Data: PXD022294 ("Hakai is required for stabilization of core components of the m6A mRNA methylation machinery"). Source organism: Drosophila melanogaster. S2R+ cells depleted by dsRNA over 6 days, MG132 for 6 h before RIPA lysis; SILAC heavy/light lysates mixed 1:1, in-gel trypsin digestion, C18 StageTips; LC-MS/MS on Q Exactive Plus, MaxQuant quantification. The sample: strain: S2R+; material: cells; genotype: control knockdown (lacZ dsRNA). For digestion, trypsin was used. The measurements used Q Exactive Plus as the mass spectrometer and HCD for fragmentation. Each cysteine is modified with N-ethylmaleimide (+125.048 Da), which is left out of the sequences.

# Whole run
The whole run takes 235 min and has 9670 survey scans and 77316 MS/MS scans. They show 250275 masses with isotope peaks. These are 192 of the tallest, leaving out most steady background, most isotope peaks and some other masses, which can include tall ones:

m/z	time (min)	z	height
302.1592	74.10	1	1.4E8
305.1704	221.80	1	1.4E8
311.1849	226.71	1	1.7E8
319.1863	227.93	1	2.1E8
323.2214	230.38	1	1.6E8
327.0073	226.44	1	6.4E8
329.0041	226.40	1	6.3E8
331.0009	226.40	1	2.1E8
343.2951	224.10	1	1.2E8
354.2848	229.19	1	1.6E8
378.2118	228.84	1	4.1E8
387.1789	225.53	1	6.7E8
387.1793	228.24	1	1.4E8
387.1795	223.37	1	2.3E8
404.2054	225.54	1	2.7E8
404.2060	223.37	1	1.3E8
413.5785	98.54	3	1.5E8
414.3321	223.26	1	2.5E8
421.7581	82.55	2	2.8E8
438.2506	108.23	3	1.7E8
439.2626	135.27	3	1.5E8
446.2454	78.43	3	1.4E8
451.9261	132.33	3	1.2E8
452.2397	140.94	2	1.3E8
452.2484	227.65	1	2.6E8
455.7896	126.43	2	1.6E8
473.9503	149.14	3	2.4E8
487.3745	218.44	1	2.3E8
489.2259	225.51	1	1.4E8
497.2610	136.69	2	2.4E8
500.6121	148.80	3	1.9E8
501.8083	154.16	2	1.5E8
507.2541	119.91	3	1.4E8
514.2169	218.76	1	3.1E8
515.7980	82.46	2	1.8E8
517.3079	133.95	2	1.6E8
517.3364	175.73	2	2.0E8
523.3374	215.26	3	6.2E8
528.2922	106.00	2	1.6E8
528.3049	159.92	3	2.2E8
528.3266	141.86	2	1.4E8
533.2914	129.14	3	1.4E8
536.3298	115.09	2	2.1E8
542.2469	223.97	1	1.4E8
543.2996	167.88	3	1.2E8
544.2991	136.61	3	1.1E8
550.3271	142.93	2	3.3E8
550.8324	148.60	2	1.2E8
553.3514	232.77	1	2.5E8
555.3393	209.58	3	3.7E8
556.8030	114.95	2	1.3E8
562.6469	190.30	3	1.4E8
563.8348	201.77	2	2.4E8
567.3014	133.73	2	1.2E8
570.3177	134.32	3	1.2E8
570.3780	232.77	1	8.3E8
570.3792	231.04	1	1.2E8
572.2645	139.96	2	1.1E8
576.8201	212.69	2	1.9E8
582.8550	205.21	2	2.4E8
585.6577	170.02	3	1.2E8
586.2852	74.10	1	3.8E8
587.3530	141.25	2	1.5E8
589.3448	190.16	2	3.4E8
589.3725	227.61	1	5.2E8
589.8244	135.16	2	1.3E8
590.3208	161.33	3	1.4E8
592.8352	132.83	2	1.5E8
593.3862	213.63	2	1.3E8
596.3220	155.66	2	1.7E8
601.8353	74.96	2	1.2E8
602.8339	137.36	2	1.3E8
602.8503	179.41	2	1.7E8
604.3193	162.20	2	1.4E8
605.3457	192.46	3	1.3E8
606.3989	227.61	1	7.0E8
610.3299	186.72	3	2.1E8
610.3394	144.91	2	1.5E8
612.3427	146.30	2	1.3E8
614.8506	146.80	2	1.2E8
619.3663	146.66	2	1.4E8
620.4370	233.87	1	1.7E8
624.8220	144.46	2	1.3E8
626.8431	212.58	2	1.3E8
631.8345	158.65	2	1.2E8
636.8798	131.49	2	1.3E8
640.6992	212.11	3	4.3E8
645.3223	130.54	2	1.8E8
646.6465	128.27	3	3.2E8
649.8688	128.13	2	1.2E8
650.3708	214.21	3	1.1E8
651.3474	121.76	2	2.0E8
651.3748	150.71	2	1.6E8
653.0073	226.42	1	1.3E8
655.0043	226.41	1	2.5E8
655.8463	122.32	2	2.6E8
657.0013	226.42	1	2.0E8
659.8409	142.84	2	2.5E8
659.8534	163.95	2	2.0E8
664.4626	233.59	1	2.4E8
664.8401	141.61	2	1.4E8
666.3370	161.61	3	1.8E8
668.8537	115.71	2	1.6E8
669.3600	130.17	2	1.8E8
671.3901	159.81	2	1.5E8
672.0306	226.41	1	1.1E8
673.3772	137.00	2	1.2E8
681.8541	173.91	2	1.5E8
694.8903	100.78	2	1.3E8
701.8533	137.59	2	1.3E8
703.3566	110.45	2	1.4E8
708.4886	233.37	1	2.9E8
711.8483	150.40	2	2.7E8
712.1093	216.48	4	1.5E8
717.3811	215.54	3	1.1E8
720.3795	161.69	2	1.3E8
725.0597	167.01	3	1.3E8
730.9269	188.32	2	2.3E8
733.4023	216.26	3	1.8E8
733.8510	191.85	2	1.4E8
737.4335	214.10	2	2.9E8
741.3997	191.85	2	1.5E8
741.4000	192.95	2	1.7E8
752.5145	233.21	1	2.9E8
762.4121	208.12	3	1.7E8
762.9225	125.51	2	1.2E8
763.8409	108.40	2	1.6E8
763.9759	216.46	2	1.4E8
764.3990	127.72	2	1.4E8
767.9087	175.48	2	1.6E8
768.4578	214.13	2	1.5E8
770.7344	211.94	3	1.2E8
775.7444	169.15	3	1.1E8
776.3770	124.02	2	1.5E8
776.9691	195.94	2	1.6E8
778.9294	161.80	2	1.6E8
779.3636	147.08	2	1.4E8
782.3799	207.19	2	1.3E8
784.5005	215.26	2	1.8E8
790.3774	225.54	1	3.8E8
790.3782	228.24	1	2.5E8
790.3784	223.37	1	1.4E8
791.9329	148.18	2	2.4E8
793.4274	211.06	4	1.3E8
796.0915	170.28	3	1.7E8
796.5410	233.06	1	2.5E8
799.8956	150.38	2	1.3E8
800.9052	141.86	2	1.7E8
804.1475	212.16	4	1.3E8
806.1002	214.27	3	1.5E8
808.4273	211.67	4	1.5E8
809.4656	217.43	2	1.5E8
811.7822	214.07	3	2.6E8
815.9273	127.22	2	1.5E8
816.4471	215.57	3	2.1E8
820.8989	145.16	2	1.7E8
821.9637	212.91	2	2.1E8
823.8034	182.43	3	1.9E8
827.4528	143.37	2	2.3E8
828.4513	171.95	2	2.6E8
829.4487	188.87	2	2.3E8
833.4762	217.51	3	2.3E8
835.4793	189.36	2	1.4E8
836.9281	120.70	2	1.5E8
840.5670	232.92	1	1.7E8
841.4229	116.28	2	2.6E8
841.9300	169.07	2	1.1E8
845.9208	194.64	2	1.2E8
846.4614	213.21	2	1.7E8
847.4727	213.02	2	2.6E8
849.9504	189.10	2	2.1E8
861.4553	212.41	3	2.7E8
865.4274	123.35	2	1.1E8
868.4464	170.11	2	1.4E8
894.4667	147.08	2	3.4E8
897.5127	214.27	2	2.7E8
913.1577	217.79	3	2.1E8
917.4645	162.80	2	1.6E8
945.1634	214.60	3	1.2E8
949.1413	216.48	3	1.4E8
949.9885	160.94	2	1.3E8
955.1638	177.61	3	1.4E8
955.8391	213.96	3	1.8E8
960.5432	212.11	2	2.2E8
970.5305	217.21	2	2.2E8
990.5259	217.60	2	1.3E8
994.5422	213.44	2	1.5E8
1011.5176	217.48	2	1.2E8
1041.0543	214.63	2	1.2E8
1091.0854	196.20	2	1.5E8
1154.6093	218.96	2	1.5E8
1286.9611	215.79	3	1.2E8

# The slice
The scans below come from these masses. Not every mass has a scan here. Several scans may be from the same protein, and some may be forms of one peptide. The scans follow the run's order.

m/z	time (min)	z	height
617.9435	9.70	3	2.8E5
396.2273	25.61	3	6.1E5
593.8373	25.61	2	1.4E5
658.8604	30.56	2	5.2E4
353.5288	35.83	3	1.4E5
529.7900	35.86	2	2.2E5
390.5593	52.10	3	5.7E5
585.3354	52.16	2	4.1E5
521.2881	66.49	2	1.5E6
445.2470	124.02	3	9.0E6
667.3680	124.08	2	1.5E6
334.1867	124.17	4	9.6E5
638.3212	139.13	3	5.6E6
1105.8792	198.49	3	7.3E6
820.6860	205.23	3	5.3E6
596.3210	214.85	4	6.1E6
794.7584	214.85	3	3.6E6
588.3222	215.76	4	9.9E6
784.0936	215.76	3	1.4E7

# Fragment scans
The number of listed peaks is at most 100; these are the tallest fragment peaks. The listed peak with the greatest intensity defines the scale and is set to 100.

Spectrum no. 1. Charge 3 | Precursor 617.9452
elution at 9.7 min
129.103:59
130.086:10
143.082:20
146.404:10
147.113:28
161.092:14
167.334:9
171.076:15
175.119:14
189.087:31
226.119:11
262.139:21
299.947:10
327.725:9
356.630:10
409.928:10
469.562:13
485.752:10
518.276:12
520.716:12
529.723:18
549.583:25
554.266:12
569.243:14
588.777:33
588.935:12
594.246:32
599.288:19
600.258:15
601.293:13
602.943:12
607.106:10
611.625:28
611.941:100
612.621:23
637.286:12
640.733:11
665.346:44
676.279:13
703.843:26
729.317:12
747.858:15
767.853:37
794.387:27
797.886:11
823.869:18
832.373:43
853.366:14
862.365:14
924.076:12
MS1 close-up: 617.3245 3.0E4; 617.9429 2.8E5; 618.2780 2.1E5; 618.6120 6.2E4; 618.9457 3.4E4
Labelled peaks: 147.113 y1 +K; 262.139 y2 +D; 665.346 y6; 794.387 y7 +E; 588.777 y11++; 767.853 y14++ +DKD; 832.373 y15++ +E; 588.935 y16+++ +T; 189.087 b2 +ST; 676.279 b6; 529.723 b10++; 594.246 b11++ +E; 853.366 b16++; 129.103 y1-H2O; 130.086 y1-NH3; 637.286 y12-H2O++; 171.076 b2-H2O; 520.716 b10-H2O++; 161.092 a2; 611.941 precursor-H2O+++
Sequence: STEDKDASSHESSTKDK
Confidence in the match: 90%
Runners-up: none in contention

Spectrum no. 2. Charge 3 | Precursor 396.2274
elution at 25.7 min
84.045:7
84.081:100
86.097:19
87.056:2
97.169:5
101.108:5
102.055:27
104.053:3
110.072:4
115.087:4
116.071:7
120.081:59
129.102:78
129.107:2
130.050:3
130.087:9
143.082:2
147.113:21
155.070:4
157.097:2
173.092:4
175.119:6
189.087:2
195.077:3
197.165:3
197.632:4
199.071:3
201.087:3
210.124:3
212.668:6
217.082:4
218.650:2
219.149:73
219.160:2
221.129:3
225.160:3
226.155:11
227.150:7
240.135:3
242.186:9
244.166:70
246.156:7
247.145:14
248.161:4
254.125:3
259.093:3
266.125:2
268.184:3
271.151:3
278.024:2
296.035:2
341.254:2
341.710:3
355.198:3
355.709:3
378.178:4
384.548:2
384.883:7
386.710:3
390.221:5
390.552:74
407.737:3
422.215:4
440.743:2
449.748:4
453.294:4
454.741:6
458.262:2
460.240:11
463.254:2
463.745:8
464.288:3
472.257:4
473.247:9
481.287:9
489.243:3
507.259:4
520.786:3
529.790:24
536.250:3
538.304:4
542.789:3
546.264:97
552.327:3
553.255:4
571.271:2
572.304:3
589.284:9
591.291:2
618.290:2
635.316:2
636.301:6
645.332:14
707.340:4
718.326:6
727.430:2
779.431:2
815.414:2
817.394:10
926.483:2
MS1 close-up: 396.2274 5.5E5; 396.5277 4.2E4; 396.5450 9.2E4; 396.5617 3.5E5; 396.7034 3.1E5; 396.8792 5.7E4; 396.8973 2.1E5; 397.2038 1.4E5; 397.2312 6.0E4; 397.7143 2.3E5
Labelled peaks: 147.113 y1 +K; 244.166 y2 +P; 460.240 y4 +SE; 589.284 y5 +E; 718.326 y6 +E; 817.394 y7 +V; 473.247 y8++ +K; 529.790 y9++ +L; 242.186 b2 +KL; 727.430 b6; 407.737 b7++ +S; 472.257 b8++ +E; 520.786 b9++ +P; 129.102 y1-H2O; 130.087 y1-NH3; 226.155 y2-H2O; 355.198 y3-H2O; 571.271 y5-H2O; 225.160 b2-NH3; 355.709 b6-NH3++; 926.483 b8-NH3; 463.254 b8-H2O++; 463.745 b8-NH3++; 101.108 a1; 390.221 precursor-H2O+++; 390.552 precursor-NH3+++; 341.254 int. LKV; 84.045 E-H2O immonium; 84.081 K-NH3 immonium; 86.097 L/I immonium; 102.055 E immonium
Sequence: KLKVEESEPK
Confidence in the match: 99%
Runners-up: none in contention

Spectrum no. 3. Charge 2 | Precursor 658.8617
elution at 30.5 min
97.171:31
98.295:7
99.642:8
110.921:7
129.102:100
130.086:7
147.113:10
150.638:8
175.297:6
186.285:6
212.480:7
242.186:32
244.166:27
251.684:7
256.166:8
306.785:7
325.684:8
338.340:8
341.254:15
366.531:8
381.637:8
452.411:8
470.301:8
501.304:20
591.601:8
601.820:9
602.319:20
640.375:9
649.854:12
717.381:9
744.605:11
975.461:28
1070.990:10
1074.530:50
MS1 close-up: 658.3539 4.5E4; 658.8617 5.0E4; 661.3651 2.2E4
Labelled peaks: 147.113 y1 +K; 501.304 y4 +PKE; 717.381 y6 +SE; 975.461 y8 +EE; 1074.530 y9 +V; 601.820 y10++ +K; 242.186 b2 +LK; 341.254 b3 +V; 470.301 b4 +E; 129.102 y1-H2O; 130.086 y1-NH3; 649.854 precursor-NH3++; 602.319 y10++ M+1
Sequence: LKVEESEPKEK at M+1
Confidence in the match: 99%
Runners-up: none in contention

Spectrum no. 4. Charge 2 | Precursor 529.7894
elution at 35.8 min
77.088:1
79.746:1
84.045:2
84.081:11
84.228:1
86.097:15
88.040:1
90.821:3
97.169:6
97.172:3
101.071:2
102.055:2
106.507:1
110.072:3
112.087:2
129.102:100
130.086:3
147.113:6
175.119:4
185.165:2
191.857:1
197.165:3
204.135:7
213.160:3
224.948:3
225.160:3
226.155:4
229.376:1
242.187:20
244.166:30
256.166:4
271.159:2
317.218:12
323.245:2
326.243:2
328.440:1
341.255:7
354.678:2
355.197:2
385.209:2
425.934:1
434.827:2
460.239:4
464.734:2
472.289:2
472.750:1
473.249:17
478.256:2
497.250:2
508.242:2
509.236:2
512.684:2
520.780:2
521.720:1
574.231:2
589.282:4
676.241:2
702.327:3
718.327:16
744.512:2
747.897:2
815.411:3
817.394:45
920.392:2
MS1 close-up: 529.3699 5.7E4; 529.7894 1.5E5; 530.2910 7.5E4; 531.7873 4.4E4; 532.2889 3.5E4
Compared with scan 2, this peptide measures about 128.10 Da lighter. The peaks in common include that scan's y1, y2, y4, y5, y6, y7 and y8++.
Labelled peaks: 147.113 y1 +K; 244.166 y2 +P; 460.239 y4 +SE; 589.282 y5 +E; 718.327 y6 +E; 817.394 y7 +V; 473.249 y8++ +K; 242.187 b2 +LK; 341.255 b3 +V; 815.411 b7; 129.102 y1-H2O; 130.086 y1-NH3; 226.155 y2-H2O; 355.197 y3-H2O; 464.734 y8-NH3++; 225.160 b2-NH3; 323.245 b3-H2O; 520.780 precursor-H2O++; 84.045 E-H2O immonium; 84.081 K-NH3 immonium; 86.097 L/I immonium; 102.055 E immonium
Sequence: LKVEESEPK
Confidence in the match: 99%
Runners-up: none in contention

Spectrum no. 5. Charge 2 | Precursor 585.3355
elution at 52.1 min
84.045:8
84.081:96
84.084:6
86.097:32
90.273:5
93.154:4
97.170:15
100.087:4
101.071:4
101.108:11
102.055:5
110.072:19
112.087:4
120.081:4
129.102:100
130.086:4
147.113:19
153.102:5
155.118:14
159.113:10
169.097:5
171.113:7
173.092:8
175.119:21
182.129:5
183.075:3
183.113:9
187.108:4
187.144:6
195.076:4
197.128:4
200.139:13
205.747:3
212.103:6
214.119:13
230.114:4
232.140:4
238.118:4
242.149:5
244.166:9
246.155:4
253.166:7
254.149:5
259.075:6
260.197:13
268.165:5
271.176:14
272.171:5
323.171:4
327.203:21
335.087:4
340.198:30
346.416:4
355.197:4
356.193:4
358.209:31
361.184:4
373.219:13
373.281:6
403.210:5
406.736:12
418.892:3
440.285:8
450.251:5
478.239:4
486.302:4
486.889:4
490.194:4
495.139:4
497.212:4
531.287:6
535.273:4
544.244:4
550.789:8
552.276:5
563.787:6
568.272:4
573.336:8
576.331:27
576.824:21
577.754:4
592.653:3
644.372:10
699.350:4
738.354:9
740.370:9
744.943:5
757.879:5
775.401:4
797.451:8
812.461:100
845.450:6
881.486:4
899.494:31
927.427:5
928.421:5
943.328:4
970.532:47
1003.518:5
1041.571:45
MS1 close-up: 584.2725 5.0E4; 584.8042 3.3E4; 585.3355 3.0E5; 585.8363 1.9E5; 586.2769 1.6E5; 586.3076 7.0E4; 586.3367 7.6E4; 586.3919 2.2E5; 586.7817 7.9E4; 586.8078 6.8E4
Labelled peaks: 175.119 y1 +R; 373.219 y3 +PT; 486.302 y4 +L; 573.336 y5 +S; 644.372 y6 +A; 812.461 y8 +PA; 406.736 y8++; 899.494 y9 +S; 450.251 y9++; 970.532 y10 +A; 1041.571 y11 +A; 200.139 b2 +KA; 271.176 b3 +A; 358.209 b4 +S; 797.451 b9; 356.193 y3-NH3; 881.486 y9-H2O; 182.129 b2-H2O; 183.113 b2-NH3; 253.166 b3-H2O; 254.149 b3-NH3; 340.198 b4-H2O; 101.108 a1; 576.331 precursor-H2O++; 576.824 precursor-NH3++; 169.097 int. PA; 212.103 int. AAS-H2O; 230.114 int. AAS; 84.081 K-NH3 immonium; 86.097 L/I immonium; 112.087 R-NH3 immonium
Sequence: KAASPAASLPTR
Confidence in the match: 99%
Runners-up: none in contention

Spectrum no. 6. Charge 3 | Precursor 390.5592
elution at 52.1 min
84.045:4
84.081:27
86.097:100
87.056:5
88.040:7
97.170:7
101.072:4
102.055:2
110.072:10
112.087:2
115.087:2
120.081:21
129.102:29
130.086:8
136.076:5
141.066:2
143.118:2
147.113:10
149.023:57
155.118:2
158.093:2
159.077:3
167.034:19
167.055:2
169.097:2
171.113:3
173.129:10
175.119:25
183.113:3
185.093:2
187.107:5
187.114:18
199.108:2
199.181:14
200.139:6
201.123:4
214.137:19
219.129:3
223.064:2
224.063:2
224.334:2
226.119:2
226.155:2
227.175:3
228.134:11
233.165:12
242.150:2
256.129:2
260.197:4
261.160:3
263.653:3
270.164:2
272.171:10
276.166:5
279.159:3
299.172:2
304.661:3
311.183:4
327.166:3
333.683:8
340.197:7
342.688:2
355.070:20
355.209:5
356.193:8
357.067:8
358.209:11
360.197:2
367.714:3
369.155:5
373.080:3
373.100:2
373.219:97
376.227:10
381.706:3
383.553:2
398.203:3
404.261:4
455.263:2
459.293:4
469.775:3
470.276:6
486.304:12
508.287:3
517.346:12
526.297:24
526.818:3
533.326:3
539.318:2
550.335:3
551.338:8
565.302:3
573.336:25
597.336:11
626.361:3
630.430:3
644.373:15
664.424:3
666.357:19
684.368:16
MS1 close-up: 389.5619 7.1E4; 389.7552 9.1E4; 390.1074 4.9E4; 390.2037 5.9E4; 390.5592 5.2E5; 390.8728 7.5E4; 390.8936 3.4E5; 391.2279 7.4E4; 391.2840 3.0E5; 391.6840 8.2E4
The same neutral mass as scan 5, at another charge and at about the same time. The peaks in common include scan 5's b2, b4, y1, y3, y4, y5 and y6.
Labelled peaks: 175.119 y1 +R; 276.166 y2 +T; 373.219 y3 +P; 187.114 y3++; 486.304 y4 +L; 573.336 y5 +S; 644.373 y6 +A; 200.139 b2 +KA; 358.209 b4 +AS; 455.263 b5 +P; 228.134 b5++; 526.297 b6 +A; 263.653 b6++; 597.336 b7 +A; 299.172 b7++; 684.368 b8 +S; 342.688 b8++; 158.093 y1-NH3; 355.209 y3-H2O; 356.193 y3-NH3; 626.361 y6-H2O; 183.113 b2-NH3; 340.197 b4-H2O; 219.129 b5-H2O++; 508.287 b6-H2O; 666.357 b8-H2O; 333.683 b8-H2O++; 141.066 int. AS-H2O; 159.077 int. AS; 169.097 int. PA; 171.113 int. PT-CO; 173.129 int. SL-CO; 185.093 int. SP; 199.108 int. PT; 201.123 int. SL; 256.129 int. ASP; 327.166 int. AASP; 84.081 K-NH3 immonium; 86.097 L/I immonium; 112.087 R-NH3 immonium
Sequence: KAASPAASLPTR
Confidence in the match: 99%
Runners-up: none in contention

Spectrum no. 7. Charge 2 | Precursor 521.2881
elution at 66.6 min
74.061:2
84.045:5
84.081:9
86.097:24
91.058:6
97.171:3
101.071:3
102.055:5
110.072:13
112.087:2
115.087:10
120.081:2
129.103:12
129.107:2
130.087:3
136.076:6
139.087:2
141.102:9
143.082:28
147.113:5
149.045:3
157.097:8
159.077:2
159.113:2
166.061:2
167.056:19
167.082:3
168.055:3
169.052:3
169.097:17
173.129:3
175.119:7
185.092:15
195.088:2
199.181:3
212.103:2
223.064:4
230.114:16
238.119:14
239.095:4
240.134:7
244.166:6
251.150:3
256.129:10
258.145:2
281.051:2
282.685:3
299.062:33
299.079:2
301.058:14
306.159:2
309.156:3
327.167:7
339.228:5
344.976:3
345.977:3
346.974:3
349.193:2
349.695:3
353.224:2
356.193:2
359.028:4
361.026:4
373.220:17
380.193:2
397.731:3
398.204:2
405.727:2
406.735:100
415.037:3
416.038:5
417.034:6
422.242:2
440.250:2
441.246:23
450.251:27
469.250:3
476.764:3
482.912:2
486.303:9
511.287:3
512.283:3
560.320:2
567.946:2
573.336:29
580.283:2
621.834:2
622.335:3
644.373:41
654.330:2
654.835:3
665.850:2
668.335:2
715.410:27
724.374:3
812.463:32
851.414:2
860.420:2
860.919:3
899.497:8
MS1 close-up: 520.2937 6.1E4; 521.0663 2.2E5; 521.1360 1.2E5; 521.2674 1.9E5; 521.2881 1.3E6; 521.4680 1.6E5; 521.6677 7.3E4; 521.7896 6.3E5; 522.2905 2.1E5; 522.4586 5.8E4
Compared with scan 6, this peptide measures about 128.09 Da lighter. Recurring here: scan 6's y1, y3, y4, y5 and y6. Moved by the same mass: that scan's b4 to 230.114 (b3 here), b5 to 327.167 (b4 here), b6 to 398.204 (b5 here).
Labelled peaks: 175.119 y1 +R; 373.220 y3 +PT; 486.303 y4 +L; 573.336 y5 +S; 644.373 y6 +A; 715.410 y7 +A; 812.463 y8 +P; 406.735 y8++; 899.497 y9 +S; 450.251 y9++; 143.082 b2 +AA; 230.114 b3 +S; 327.167 b4 +P; 398.204 b5 +A; 356.193 y3-NH3; 349.695 y7-NH3++; 397.731 y8-H2O++; 441.246 y9-H2O++; 476.764 y10-H2O++; 212.103 b3-H2O; 309.156 b4-H2O; 380.193 b5-H2O; 115.087 a2; 512.283 precursor-H2O++; 141.102 int. PA-CO; 157.097 int. SP-CO; 159.077 int. AS; 167.082 int. SP-H2O; 169.097 int. PA; 185.092 int. SP; 238.119 int. ASP-H2O; 240.134 int. PAA; 256.129 int. ASP; 440.250 int. PAASL; 74.061 T immonium; 86.097 L/I immonium; 112.087 R-NH3 immonium
Sequence: AASPAASLPTR
Confidence in the match: 99%
Runners-up: none in contention

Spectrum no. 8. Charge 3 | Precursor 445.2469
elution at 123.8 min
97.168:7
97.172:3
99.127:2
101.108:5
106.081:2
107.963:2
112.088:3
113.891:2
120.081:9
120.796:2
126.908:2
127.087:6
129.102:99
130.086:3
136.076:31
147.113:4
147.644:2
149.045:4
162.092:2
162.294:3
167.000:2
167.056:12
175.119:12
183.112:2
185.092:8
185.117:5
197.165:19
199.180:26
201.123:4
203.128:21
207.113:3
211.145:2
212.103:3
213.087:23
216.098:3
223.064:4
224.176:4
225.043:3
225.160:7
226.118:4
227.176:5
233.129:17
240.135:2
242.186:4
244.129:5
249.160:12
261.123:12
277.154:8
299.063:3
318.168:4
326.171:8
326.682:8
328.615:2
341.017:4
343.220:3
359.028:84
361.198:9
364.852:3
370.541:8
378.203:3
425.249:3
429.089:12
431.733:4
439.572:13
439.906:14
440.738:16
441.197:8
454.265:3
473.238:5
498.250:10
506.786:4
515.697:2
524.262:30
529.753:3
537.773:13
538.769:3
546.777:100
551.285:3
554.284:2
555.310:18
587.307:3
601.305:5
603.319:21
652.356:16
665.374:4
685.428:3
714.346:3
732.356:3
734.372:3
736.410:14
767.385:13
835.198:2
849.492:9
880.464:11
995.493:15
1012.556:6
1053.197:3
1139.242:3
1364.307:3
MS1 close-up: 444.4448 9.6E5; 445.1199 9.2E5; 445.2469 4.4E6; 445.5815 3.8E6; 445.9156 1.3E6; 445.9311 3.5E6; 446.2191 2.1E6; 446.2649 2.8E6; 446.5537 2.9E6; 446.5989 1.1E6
Labelled peaks: 175.119 y1 +R; 361.198 y2 +W; 524.262 y3 +Y; 652.356 y4 +K; 326.682 y4++; 767.385 y5 +D; 880.464 y6 +L; 440.738 y6++; 995.493 y7 +D; 498.250 y7++; 546.777 y8++ +P; 364.852 y8+++; 603.319 y9++ +L; 242.186 b2 +KL; 454.265 b4 +PD; 318.168 y4-NH3++; 431.733 y6-H2O++; 537.773 y8-H2O++; 224.176 b2-H2O; 225.160 b2-NH3; 101.108 a1; 439.572 precursor-NH3+++; 326.171 int. LPD; 441.197 int. PDLD; 732.356 int. PDLDKY; 112.088 R-NH3 immonium; 136.076 Y immonium; 439.906 precursor-NH3+++ M+1
Sequence: KLPDLDKYWR
Confidence in the match: 99%
Runners-up: none in contention

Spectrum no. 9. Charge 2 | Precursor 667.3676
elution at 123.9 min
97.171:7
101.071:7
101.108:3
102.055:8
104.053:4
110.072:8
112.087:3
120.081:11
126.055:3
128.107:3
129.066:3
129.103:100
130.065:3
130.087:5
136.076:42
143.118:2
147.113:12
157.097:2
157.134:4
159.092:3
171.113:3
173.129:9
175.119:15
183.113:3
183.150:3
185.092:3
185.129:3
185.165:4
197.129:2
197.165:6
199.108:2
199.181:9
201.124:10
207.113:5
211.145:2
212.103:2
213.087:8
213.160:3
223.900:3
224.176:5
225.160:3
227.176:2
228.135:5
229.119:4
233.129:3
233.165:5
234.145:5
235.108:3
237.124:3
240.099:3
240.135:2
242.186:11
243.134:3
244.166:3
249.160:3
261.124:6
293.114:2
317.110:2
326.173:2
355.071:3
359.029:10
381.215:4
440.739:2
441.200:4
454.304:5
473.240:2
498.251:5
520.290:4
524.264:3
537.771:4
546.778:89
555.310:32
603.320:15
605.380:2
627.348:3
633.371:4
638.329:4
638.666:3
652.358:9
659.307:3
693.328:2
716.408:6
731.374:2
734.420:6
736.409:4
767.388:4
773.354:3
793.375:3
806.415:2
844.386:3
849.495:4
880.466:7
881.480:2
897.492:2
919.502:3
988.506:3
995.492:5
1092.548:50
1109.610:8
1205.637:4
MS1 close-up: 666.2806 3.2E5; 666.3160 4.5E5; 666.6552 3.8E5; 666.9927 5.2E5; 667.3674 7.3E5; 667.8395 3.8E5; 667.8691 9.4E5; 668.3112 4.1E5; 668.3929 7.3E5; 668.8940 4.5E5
Same neutral mass as scan 8, at another charge and at about the same time. Shared peaks include scan 8's y4, y5, y6, y6++, y7, y7++, y8++ and y9++.
Labelled peaks: 175.119 y1 +R; 524.264 y3 +YW; 652.358 y4 +K; 767.388 y5 +D; 880.466 y6 +L; 440.739 y6++; 995.492 y7 +D; 498.251 y7++; 1092.548 y8 +P; 546.778 y8++; 1205.637 y9 +L; 603.320 y9++; 242.186 b2 +KL; 537.771 y8-H2O++; 224.176 b2-H2O; 225.160 b2-NH3; 101.108 a1; 326.173 int. LPD; 441.200 int. PDLD; 112.087 R-NH3 immonium; 136.076 Y immonium; 159.092 W immonium
Sequence: KLPDLDKYWR
Confidence in the match: 99%
Runners-up: none in contention

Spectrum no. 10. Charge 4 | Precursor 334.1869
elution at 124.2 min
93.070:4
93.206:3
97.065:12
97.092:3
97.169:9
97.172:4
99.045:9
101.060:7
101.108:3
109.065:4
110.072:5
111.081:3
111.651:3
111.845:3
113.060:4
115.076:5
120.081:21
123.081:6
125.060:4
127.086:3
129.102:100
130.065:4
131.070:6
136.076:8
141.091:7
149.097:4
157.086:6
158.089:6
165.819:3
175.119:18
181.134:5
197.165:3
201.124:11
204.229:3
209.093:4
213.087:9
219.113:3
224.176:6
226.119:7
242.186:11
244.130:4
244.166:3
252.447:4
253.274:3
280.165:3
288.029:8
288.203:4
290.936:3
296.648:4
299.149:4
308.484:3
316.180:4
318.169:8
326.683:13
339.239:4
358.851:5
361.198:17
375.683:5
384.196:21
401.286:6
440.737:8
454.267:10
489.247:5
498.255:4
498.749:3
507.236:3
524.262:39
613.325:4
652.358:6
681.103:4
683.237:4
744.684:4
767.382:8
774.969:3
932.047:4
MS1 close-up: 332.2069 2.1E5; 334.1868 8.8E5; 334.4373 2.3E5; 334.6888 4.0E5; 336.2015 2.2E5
The same neutral mass as scan 8, at another charge and at about the same time. Shared peaks include that scan's y1, y2, y3, y4, y4++, y5, y6++ and y7++.
Labelled peaks: 175.119 y1 +R; 361.198 y2 +W; 524.262 y3 +Y; 652.358 y4 +K; 326.683 y4++; 767.382 y5 +D; 384.196 y5++; 440.737 y6++ +L; 498.255 y7++ +D; 242.186 b2 +KL; 339.239 b3 +P; 454.267 b4 +D; 507.236 y3-NH3; 318.169 y4-NH3++; 375.683 y5-NH3++; 489.247 y7-H2O++; 224.176 b2-H2O; 101.108 a1; 136.076 Y immonium
Sequence: KLPDLDKYWR
Confidence in the match: 99%
Runners-up: none in contention

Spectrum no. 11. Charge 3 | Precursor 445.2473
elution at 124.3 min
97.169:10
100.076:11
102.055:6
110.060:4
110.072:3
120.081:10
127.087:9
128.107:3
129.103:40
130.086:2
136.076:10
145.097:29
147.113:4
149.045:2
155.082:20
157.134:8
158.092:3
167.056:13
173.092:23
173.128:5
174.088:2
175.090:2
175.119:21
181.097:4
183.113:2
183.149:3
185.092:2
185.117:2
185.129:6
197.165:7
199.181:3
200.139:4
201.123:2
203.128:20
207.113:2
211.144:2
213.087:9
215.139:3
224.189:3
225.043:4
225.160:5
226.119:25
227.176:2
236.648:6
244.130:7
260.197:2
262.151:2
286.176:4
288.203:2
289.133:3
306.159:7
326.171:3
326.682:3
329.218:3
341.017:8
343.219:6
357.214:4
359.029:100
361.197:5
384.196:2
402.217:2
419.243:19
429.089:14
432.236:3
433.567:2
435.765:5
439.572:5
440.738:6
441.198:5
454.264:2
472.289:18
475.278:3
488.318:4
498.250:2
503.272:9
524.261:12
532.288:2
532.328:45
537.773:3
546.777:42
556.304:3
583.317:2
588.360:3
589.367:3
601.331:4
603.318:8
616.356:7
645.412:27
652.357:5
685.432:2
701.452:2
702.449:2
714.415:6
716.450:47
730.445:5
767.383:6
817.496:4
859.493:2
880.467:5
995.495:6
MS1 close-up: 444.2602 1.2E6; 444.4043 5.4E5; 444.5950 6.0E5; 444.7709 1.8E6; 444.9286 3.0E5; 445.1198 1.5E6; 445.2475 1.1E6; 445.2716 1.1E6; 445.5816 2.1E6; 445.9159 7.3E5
The same neutral mass as scan 9, in a different charge state and at about the same time. The peaks in common include scan 9's y4, y5, y6, y6++, y7, y7++, y8++ and y9++.
Labelled peaks: 175.119 y1 +R; 361.197 y2 +W; 524.261 y3 +Y; 652.357 y4 +K; 326.682 y4++; 767.383 y5 +D; 384.196 y5++; 880.467 y6 +L; 440.738 y6++; 995.495 y7 +D; 498.250 y7++; 546.777 y8++ +P; 603.318 y9++ +L; 454.264 b4; 158.092 y1-NH3; 537.773 y8-H2O++; 225.160 b2-NH3; 439.572 precursor-NH3+++; 136.076 Y immonium
Sequence: KLPDLDKYWR
Confidence in the match: 99%
Runners-up: none in contention

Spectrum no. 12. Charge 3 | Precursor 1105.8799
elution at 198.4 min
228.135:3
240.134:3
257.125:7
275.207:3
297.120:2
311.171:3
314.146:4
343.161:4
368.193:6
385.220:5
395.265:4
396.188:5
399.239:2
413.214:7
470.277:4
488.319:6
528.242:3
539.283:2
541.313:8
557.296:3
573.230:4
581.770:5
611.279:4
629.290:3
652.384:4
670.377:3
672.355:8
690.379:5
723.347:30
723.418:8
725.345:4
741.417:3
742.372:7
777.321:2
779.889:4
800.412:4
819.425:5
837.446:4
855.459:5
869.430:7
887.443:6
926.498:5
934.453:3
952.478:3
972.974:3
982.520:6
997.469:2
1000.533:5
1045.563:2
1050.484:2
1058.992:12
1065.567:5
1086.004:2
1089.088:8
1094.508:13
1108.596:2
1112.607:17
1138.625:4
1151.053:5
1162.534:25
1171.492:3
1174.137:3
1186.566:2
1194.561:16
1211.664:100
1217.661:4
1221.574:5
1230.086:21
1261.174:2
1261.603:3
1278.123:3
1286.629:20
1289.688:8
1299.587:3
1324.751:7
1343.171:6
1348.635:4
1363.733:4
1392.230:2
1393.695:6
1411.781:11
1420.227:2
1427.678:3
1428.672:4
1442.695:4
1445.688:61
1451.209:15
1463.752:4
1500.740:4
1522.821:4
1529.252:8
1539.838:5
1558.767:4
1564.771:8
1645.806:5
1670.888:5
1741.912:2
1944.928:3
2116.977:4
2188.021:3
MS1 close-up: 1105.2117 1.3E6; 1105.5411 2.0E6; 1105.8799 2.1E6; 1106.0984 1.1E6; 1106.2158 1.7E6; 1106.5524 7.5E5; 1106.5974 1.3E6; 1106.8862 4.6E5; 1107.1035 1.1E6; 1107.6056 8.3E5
Labelled peaks: 275.207 y2 +KK; 488.319 y4 +NV; 690.379 y6 +SD; 819.425 y7 +E; 934.453 y8 +D; 1162.534 y11 +GGN; 581.770 y11++; 1261.603 y12 +V; 1348.635 y13 +S; 1445.688 y14 +P; 723.347 y14++; 1558.767 y15 +L; 779.889 y15++; 1645.806 y16 +S; 1944.928 y19 +NAN; 972.974 y19++; 2116.977 y21 +GD; 1058.992 y21++; 2188.021 y22 +A; 1094.508 y22++; 1151.053 y23++ +L; 1194.561 y24++ +S; 1230.086 y25++ +A; 1286.629 y26++ +L; 1343.171 y27++ +L; 1393.695 y28++ +T; 1451.209 y29++ +D; 1500.740 y30++ +V; 1529.252 y31++ +G; 1564.771 y32++ +A; 257.125 b3 +GQA; 314.146 b4 +G; 413.214 b5 +V; 528.242 b6 +D; 629.290 b7 +T; 742.372 b8 +L; 855.459 b9 +L; 926.498 b10 +A; 1427.678 y14-H2O; 1428.672 y14-NH3; 1050.484 y21-NH3++; 1086.004 y22-NH3++; 1221.574 y25-NH3++; 1278.123 y26-NH3++; 1442.695 y29-NH3++; 297.120 b4-NH3; 396.188 b5-NH3; 611.279 b7-H2O; 725.345 b8-NH3; 837.446 b9-H2O; 1108.596 b12-H2O; 385.220 a5; 228.135 int. AGV; 343.161 int. AGVD
Sequence: GQAGVDTLLASLAGDNANSLPSVGGNDESDNVKK at M+2
Confidence in the match: 99%
Runners-up: none in contention

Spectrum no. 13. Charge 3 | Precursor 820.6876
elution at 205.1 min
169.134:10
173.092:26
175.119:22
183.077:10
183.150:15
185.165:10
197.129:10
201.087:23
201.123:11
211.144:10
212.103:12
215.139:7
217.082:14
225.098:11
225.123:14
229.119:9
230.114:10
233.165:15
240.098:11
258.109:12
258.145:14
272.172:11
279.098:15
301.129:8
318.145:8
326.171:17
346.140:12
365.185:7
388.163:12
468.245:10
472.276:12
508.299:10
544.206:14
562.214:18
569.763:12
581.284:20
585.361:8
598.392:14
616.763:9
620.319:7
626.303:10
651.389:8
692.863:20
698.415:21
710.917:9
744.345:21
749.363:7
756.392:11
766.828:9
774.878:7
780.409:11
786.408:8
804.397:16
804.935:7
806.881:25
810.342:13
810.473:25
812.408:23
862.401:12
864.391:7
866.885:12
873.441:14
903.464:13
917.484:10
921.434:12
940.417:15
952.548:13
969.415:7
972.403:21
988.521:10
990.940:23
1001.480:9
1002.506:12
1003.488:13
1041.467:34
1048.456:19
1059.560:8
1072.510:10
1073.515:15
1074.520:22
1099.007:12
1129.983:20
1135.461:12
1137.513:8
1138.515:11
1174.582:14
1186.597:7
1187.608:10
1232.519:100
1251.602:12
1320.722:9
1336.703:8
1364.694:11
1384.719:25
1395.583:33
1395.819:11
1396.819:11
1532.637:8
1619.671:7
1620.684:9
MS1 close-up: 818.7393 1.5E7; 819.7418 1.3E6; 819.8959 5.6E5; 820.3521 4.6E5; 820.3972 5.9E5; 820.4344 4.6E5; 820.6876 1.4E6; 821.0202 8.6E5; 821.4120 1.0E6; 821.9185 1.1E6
Labelled peaks: 175.119 y1 +R; 581.284 y4 +GYW; 744.345 y5 +Y; 972.403 y6 +C; 1135.461 y7 +Y; 1232.519 y8 +P; 616.763 y8++; 1395.583 y9 +Y; 1532.637 y10 +H; 766.828 y10++; 1619.671 y11 +S; 810.342 y11++; 866.885 y12++ +L; 940.417 y13++ +F; 990.940 y14++ +T; 1048.456 y15++ +D; 1129.983 y16++ +Y; 201.087 b2 +EA; 183.077 b2-H2O; 346.140 b3-H2O; 562.214 b5-H2O; 173.092 a2; 388.163 int. SHY; 1620.684 y11 M+1
Sequence: EAYDTFLSHYPYCYGYWR at M+1
Confidence in the match: 99%
Runners-up: none in contention

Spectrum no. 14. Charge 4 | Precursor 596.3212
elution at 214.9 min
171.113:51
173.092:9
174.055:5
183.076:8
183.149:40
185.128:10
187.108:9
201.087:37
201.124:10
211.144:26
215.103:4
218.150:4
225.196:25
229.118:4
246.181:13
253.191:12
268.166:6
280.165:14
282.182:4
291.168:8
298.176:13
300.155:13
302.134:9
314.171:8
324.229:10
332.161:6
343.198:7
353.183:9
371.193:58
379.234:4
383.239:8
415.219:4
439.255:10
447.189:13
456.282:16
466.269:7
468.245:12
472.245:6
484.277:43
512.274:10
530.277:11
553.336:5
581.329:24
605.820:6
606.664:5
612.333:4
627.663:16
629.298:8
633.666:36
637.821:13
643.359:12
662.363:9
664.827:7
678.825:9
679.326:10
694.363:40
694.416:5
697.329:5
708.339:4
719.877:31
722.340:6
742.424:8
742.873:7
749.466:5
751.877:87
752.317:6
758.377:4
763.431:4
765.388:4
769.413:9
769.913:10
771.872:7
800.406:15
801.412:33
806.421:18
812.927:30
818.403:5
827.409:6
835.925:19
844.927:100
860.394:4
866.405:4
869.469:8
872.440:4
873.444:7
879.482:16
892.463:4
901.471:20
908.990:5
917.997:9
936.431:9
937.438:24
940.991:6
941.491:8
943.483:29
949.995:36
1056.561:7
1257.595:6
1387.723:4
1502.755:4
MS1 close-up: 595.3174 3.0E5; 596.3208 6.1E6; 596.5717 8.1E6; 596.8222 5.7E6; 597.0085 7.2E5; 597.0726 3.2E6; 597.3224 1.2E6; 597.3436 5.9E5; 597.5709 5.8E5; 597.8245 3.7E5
Labelled peaks: 246.181 y2 +VK; 383.239 y3 +H; 530.277 y4 +M(ox); 643.359 y5 +L; 806.421 y6 +Y; 943.483 y7 +H; 472.245 y7++; 1056.561 y8 +I; 637.821 y9++ +W(diox); 1387.723 y10 +L; 694.363 y10++; 1502.755 y11 +D; 751.877 y11++; 801.412 y12++ +V; 844.927 y13++ +S; 901.471 y14++ +L; 949.995 y15++ +P; 633.666 y15+++; 171.113 b2 +GL; 300.155 b3 +E; 371.193 b4 +A; 484.277 b5 +I; 581.329 b6 +P; 694.416 b7 +L; 742.424 y6-CH4SO; 879.482 y7-CH4SO; 605.820 y9-CH4SO++; 662.363 y10-CH4SO++; 719.877 y11-CH4SO++; 742.873 y11-H2O++; 769.413 y12-CH4SO++; 812.927 y13-CH4SO++; 835.925 y13-H2O++; 869.469 y14-CH4SO++; 892.463 y14-H2O++; 940.991 y15-H2O++; 941.491 y15-NH3++; 353.183 b4-H2O; 466.269 b5-H2O; 763.431 b8-H2O; 917.997 b16-H2O++; 343.198 a4; 456.282 a5; 553.336 a6; 173.092 int. EA-CO; 183.076 int. EA-H2O; 183.149 int. IP-CO; 185.128 int. AI; 187.108 int. SV; 201.087 int. EA; 201.124 int. LS; 211.144 int. IP; 215.103 int. VD; 229.118 int. DL; 280.165 int. PLS-H2O; 282.182 int. AIP; 298.176 int. PLS; 302.134 int. SVD; 314.171 int. LEA; 324.229 int. IPL; 332.161 int. LW(diox); 415.219 int. LSVD; 447.189 int. DLW(diox); 512.274 int. PLSVD; 769.913 y12-CH4SO++ M+1
Sequence: GLEAIPLSVDLW(diox)IHYLM(ox)HVK
Confidence in the match: 90%
Runners-up: none in contention

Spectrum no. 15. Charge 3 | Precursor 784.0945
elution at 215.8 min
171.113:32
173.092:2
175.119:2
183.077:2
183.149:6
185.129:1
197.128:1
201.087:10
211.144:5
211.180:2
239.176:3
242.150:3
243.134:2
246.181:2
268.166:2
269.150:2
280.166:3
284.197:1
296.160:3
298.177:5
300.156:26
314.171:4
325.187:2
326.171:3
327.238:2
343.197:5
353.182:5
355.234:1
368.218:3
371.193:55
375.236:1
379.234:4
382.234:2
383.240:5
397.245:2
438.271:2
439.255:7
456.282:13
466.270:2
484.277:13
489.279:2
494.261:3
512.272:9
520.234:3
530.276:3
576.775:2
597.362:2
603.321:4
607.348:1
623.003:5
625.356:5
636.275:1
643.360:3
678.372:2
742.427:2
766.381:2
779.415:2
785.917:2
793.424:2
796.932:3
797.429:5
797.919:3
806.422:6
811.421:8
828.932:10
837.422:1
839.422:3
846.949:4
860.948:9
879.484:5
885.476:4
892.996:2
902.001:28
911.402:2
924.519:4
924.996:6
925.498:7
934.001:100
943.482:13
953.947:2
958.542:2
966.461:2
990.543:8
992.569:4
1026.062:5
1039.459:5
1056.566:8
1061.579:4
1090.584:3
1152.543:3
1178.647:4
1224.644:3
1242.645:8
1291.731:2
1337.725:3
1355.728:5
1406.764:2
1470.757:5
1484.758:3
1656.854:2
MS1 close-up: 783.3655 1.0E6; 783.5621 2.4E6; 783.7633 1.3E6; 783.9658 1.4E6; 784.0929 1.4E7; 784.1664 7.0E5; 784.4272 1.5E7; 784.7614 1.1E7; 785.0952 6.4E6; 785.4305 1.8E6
Relative to scan 14, this peptide measures about 31.99 Da lighter. The peaks in common include scan 14's b5, y2, y3, y4, y5, y6, y7 and y8. Moved by the same mass, divided by the ion's charge: scan 14's y10 to 1355.728, y10++ to 678.372, y11 to 1470.757, y13++ to 828.932, y14++ to 885.476.
Labelled peaks: 246.181 y2 +VK; 383.240 y3 +H; 530.276 y4 +M(ox); 643.360 y5 +L; 806.422 y6 +Y; 943.482 y7 +H; 1056.566 y8 +I; 1242.645 y9 +W; 1355.728 y10 +L; 678.372 y10++; 1470.757 y11 +D; 1656.854 y13 +SV; 828.932 y13++; 885.476 y14++ +L; 934.001 y15++ +P; 990.543 y16++ +I; 1026.062 y17++ +A; 1090.584 y18++ +E; 171.113 b2 +GL; 300.156 b3 +E; 371.193 b4 +A; 484.277 b5 +I; 742.427 y6-CH4SO; 879.484 y7-CH4SO; 992.569 y8-CH4SO; 1178.647 y9-CH4SO; 1291.731 y10-CH4SO; 1406.764 y11-CH4SO; 796.932 y13-CH4SO++; 924.996 y15-H2O++; 958.542 y16-CH4SO++; 353.182 b4-H2O; 466.270 b5-H2O; 902.001 b16-H2O++; 343.197 a4; 456.282 a5; 173.092 int. EA-CO; 183.077 int. EA-H2O; 183.149 int. IP-CO; 185.129 int. AI; 201.087 int. EA; 211.144 int. IP; 243.134 int. LE; 280.166 int. PLS-H2O; 296.160 int. LEA-H2O; 298.177 int. PLS; 314.171 int. LEA; 397.245 int. PLSV; 512.272 int. PLSVD; 625.356 int. PLSVDL; 797.429 y13-CH4SO++ M+1; 925.498 y15-H2O++ M+1
Sequence: GLEAIPLSVDLWIHYLM(ox)HVK
Confidence in the match: 99%
Runners-up: none in contention

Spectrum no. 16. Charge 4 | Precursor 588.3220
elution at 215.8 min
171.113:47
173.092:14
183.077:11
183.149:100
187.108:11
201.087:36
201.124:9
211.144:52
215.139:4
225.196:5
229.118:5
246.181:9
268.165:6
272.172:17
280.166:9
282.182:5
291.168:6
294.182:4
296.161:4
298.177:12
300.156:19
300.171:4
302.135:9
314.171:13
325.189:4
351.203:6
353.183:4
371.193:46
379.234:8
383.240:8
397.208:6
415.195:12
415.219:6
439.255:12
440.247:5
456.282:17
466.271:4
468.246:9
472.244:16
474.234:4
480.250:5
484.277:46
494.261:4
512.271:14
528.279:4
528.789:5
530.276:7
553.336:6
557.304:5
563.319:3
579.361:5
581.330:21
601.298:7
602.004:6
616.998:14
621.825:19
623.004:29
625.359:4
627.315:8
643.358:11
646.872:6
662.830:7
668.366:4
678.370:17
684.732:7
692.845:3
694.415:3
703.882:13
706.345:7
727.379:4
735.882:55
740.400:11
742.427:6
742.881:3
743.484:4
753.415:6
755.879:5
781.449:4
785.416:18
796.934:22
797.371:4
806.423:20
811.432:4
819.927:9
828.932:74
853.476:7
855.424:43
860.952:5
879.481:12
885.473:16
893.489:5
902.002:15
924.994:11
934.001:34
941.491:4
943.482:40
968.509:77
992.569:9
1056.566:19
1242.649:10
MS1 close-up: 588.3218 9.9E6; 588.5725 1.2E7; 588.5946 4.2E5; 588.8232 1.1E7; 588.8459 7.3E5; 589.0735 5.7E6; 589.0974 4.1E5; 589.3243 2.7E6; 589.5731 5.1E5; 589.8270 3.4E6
The same neutral mass as scan 15, at another charge and at about the same time. Shared peaks include scan 15's y6, y7, y8, y9, y10++, y13++, y14++ and y15++.
Labelled peaks: 246.181 y2 +VK; 383.240 y3 +H; 530.276 y4 +M(ox); 643.358 y5 +L; 806.423 y6 +Y; 943.482 y7 +H; 472.244 y7++; 1056.566 y8 +I; 528.789 y8++; 1242.649 y9 +W; 621.825 y9++; 678.370 y10++ +L; 735.882 y11++ +D; 785.416 y12++ +V; 828.932 y13++ +S; 885.473 y14++ +L; 934.001 y15++ +P; 623.004 y15+++; 171.113 b2 +GL; 300.156 b3 +E; 371.193 b4 +A; 484.277 b5 +I; 581.330 b6 +P; 694.415 b7 +L; 781.449 b8 +S; 579.361 y5-CH4SO; 742.427 y6-CH4SO; 879.481 y7-CH4SO; 440.247 y7-CH4SO++; 992.569 y8-CH4SO; 703.882 y11-CH4SO++; 753.415 y12-CH4SO++; 796.934 y13-CH4SO++; 819.927 y13-H2O++; 853.476 y14-CH4SO++; 924.994 y15-H2O++; 353.183 b4-H2O; 466.271 b5-H2O; 563.319 b6-H2O; 902.002 b16-H2O++; 456.282 a5; 553.336 a6; 173.092 int. EA-CO; 183.077 int. EA-H2O; 183.149 int. IP-CO; 187.108 int. SV; 201.087 int. EA; 201.124 int. LS; 211.144 int. IP; 229.118 int. DL; 280.166 int. PLS-H2O; 282.182 int. AIP; 296.161 int. LEA-H2O; 298.177 int. PLS; 300.171 int. LW; 302.135 int. SVD; 314.171 int. LEA; 415.195 int. DLW; 415.219 int. LSVD; 512.271 int. PLSVD; 528.279 int. DLWI; 625.359 int. PLSVDL
Sequence: GLEAIPLSVDLWIHYLM(ox)HVK
Confidence in the match: 99%
Runners-up: none in contention

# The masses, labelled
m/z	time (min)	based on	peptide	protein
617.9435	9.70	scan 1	STEDKDASSHESSTKDK	Prp39
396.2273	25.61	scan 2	KLKVEESEPK	Prp39
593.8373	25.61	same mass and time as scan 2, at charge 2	KLKVEESEPK	Prp39
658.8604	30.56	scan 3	LKVEESEPKEK at M+1	Prp39
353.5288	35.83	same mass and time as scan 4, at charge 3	LKVEESEPK	Prp39
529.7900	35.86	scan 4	LKVEESEPK	Prp39
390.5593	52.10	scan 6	KAASPAASLPTR	Prp39
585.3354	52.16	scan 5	KAASPAASLPTR	Prp39
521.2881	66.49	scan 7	AASPAASLPTR	Prp39
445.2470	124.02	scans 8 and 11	KLPDLDKYWR	Prp39
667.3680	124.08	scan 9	KLPDLDKYWR	Prp39
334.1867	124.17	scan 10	KLPDLDKYWR	Prp39
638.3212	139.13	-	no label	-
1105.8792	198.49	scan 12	GQAGVDTLLASLAGDNANSLPSVGGNDESDNVKK at M+2	Prp39
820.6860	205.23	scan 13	EAYDTFLSHYPYCYGYWR at M+1	Prp39
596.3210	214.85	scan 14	GLEAIPLSVDLW(diox)IHYLM(ox)HVK	Prp39
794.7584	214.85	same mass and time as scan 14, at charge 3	GLEAIPLSVDLW(diox)IHYLM(ox)HVK	Prp39
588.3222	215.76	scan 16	GLEAIPLSVDLWIHYLM(ox)HVK	Prp39
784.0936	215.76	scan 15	GLEAIPLSVDLWIHYLM(ox)HVK	Prp39

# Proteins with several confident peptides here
- Scans 1, 2, 3, 4, 5, 6, 7, 8, 9, 10, 11, 12, 13, 14, 15 and 16: 10 peptides of Pre-mRNA-processing factor 39 (Prp39, Q7KRW8). These scans cover residues 22-33, 130-163, 283-299, 322-333, 361-370, 400-417 and 439-458 of its 1066 residues.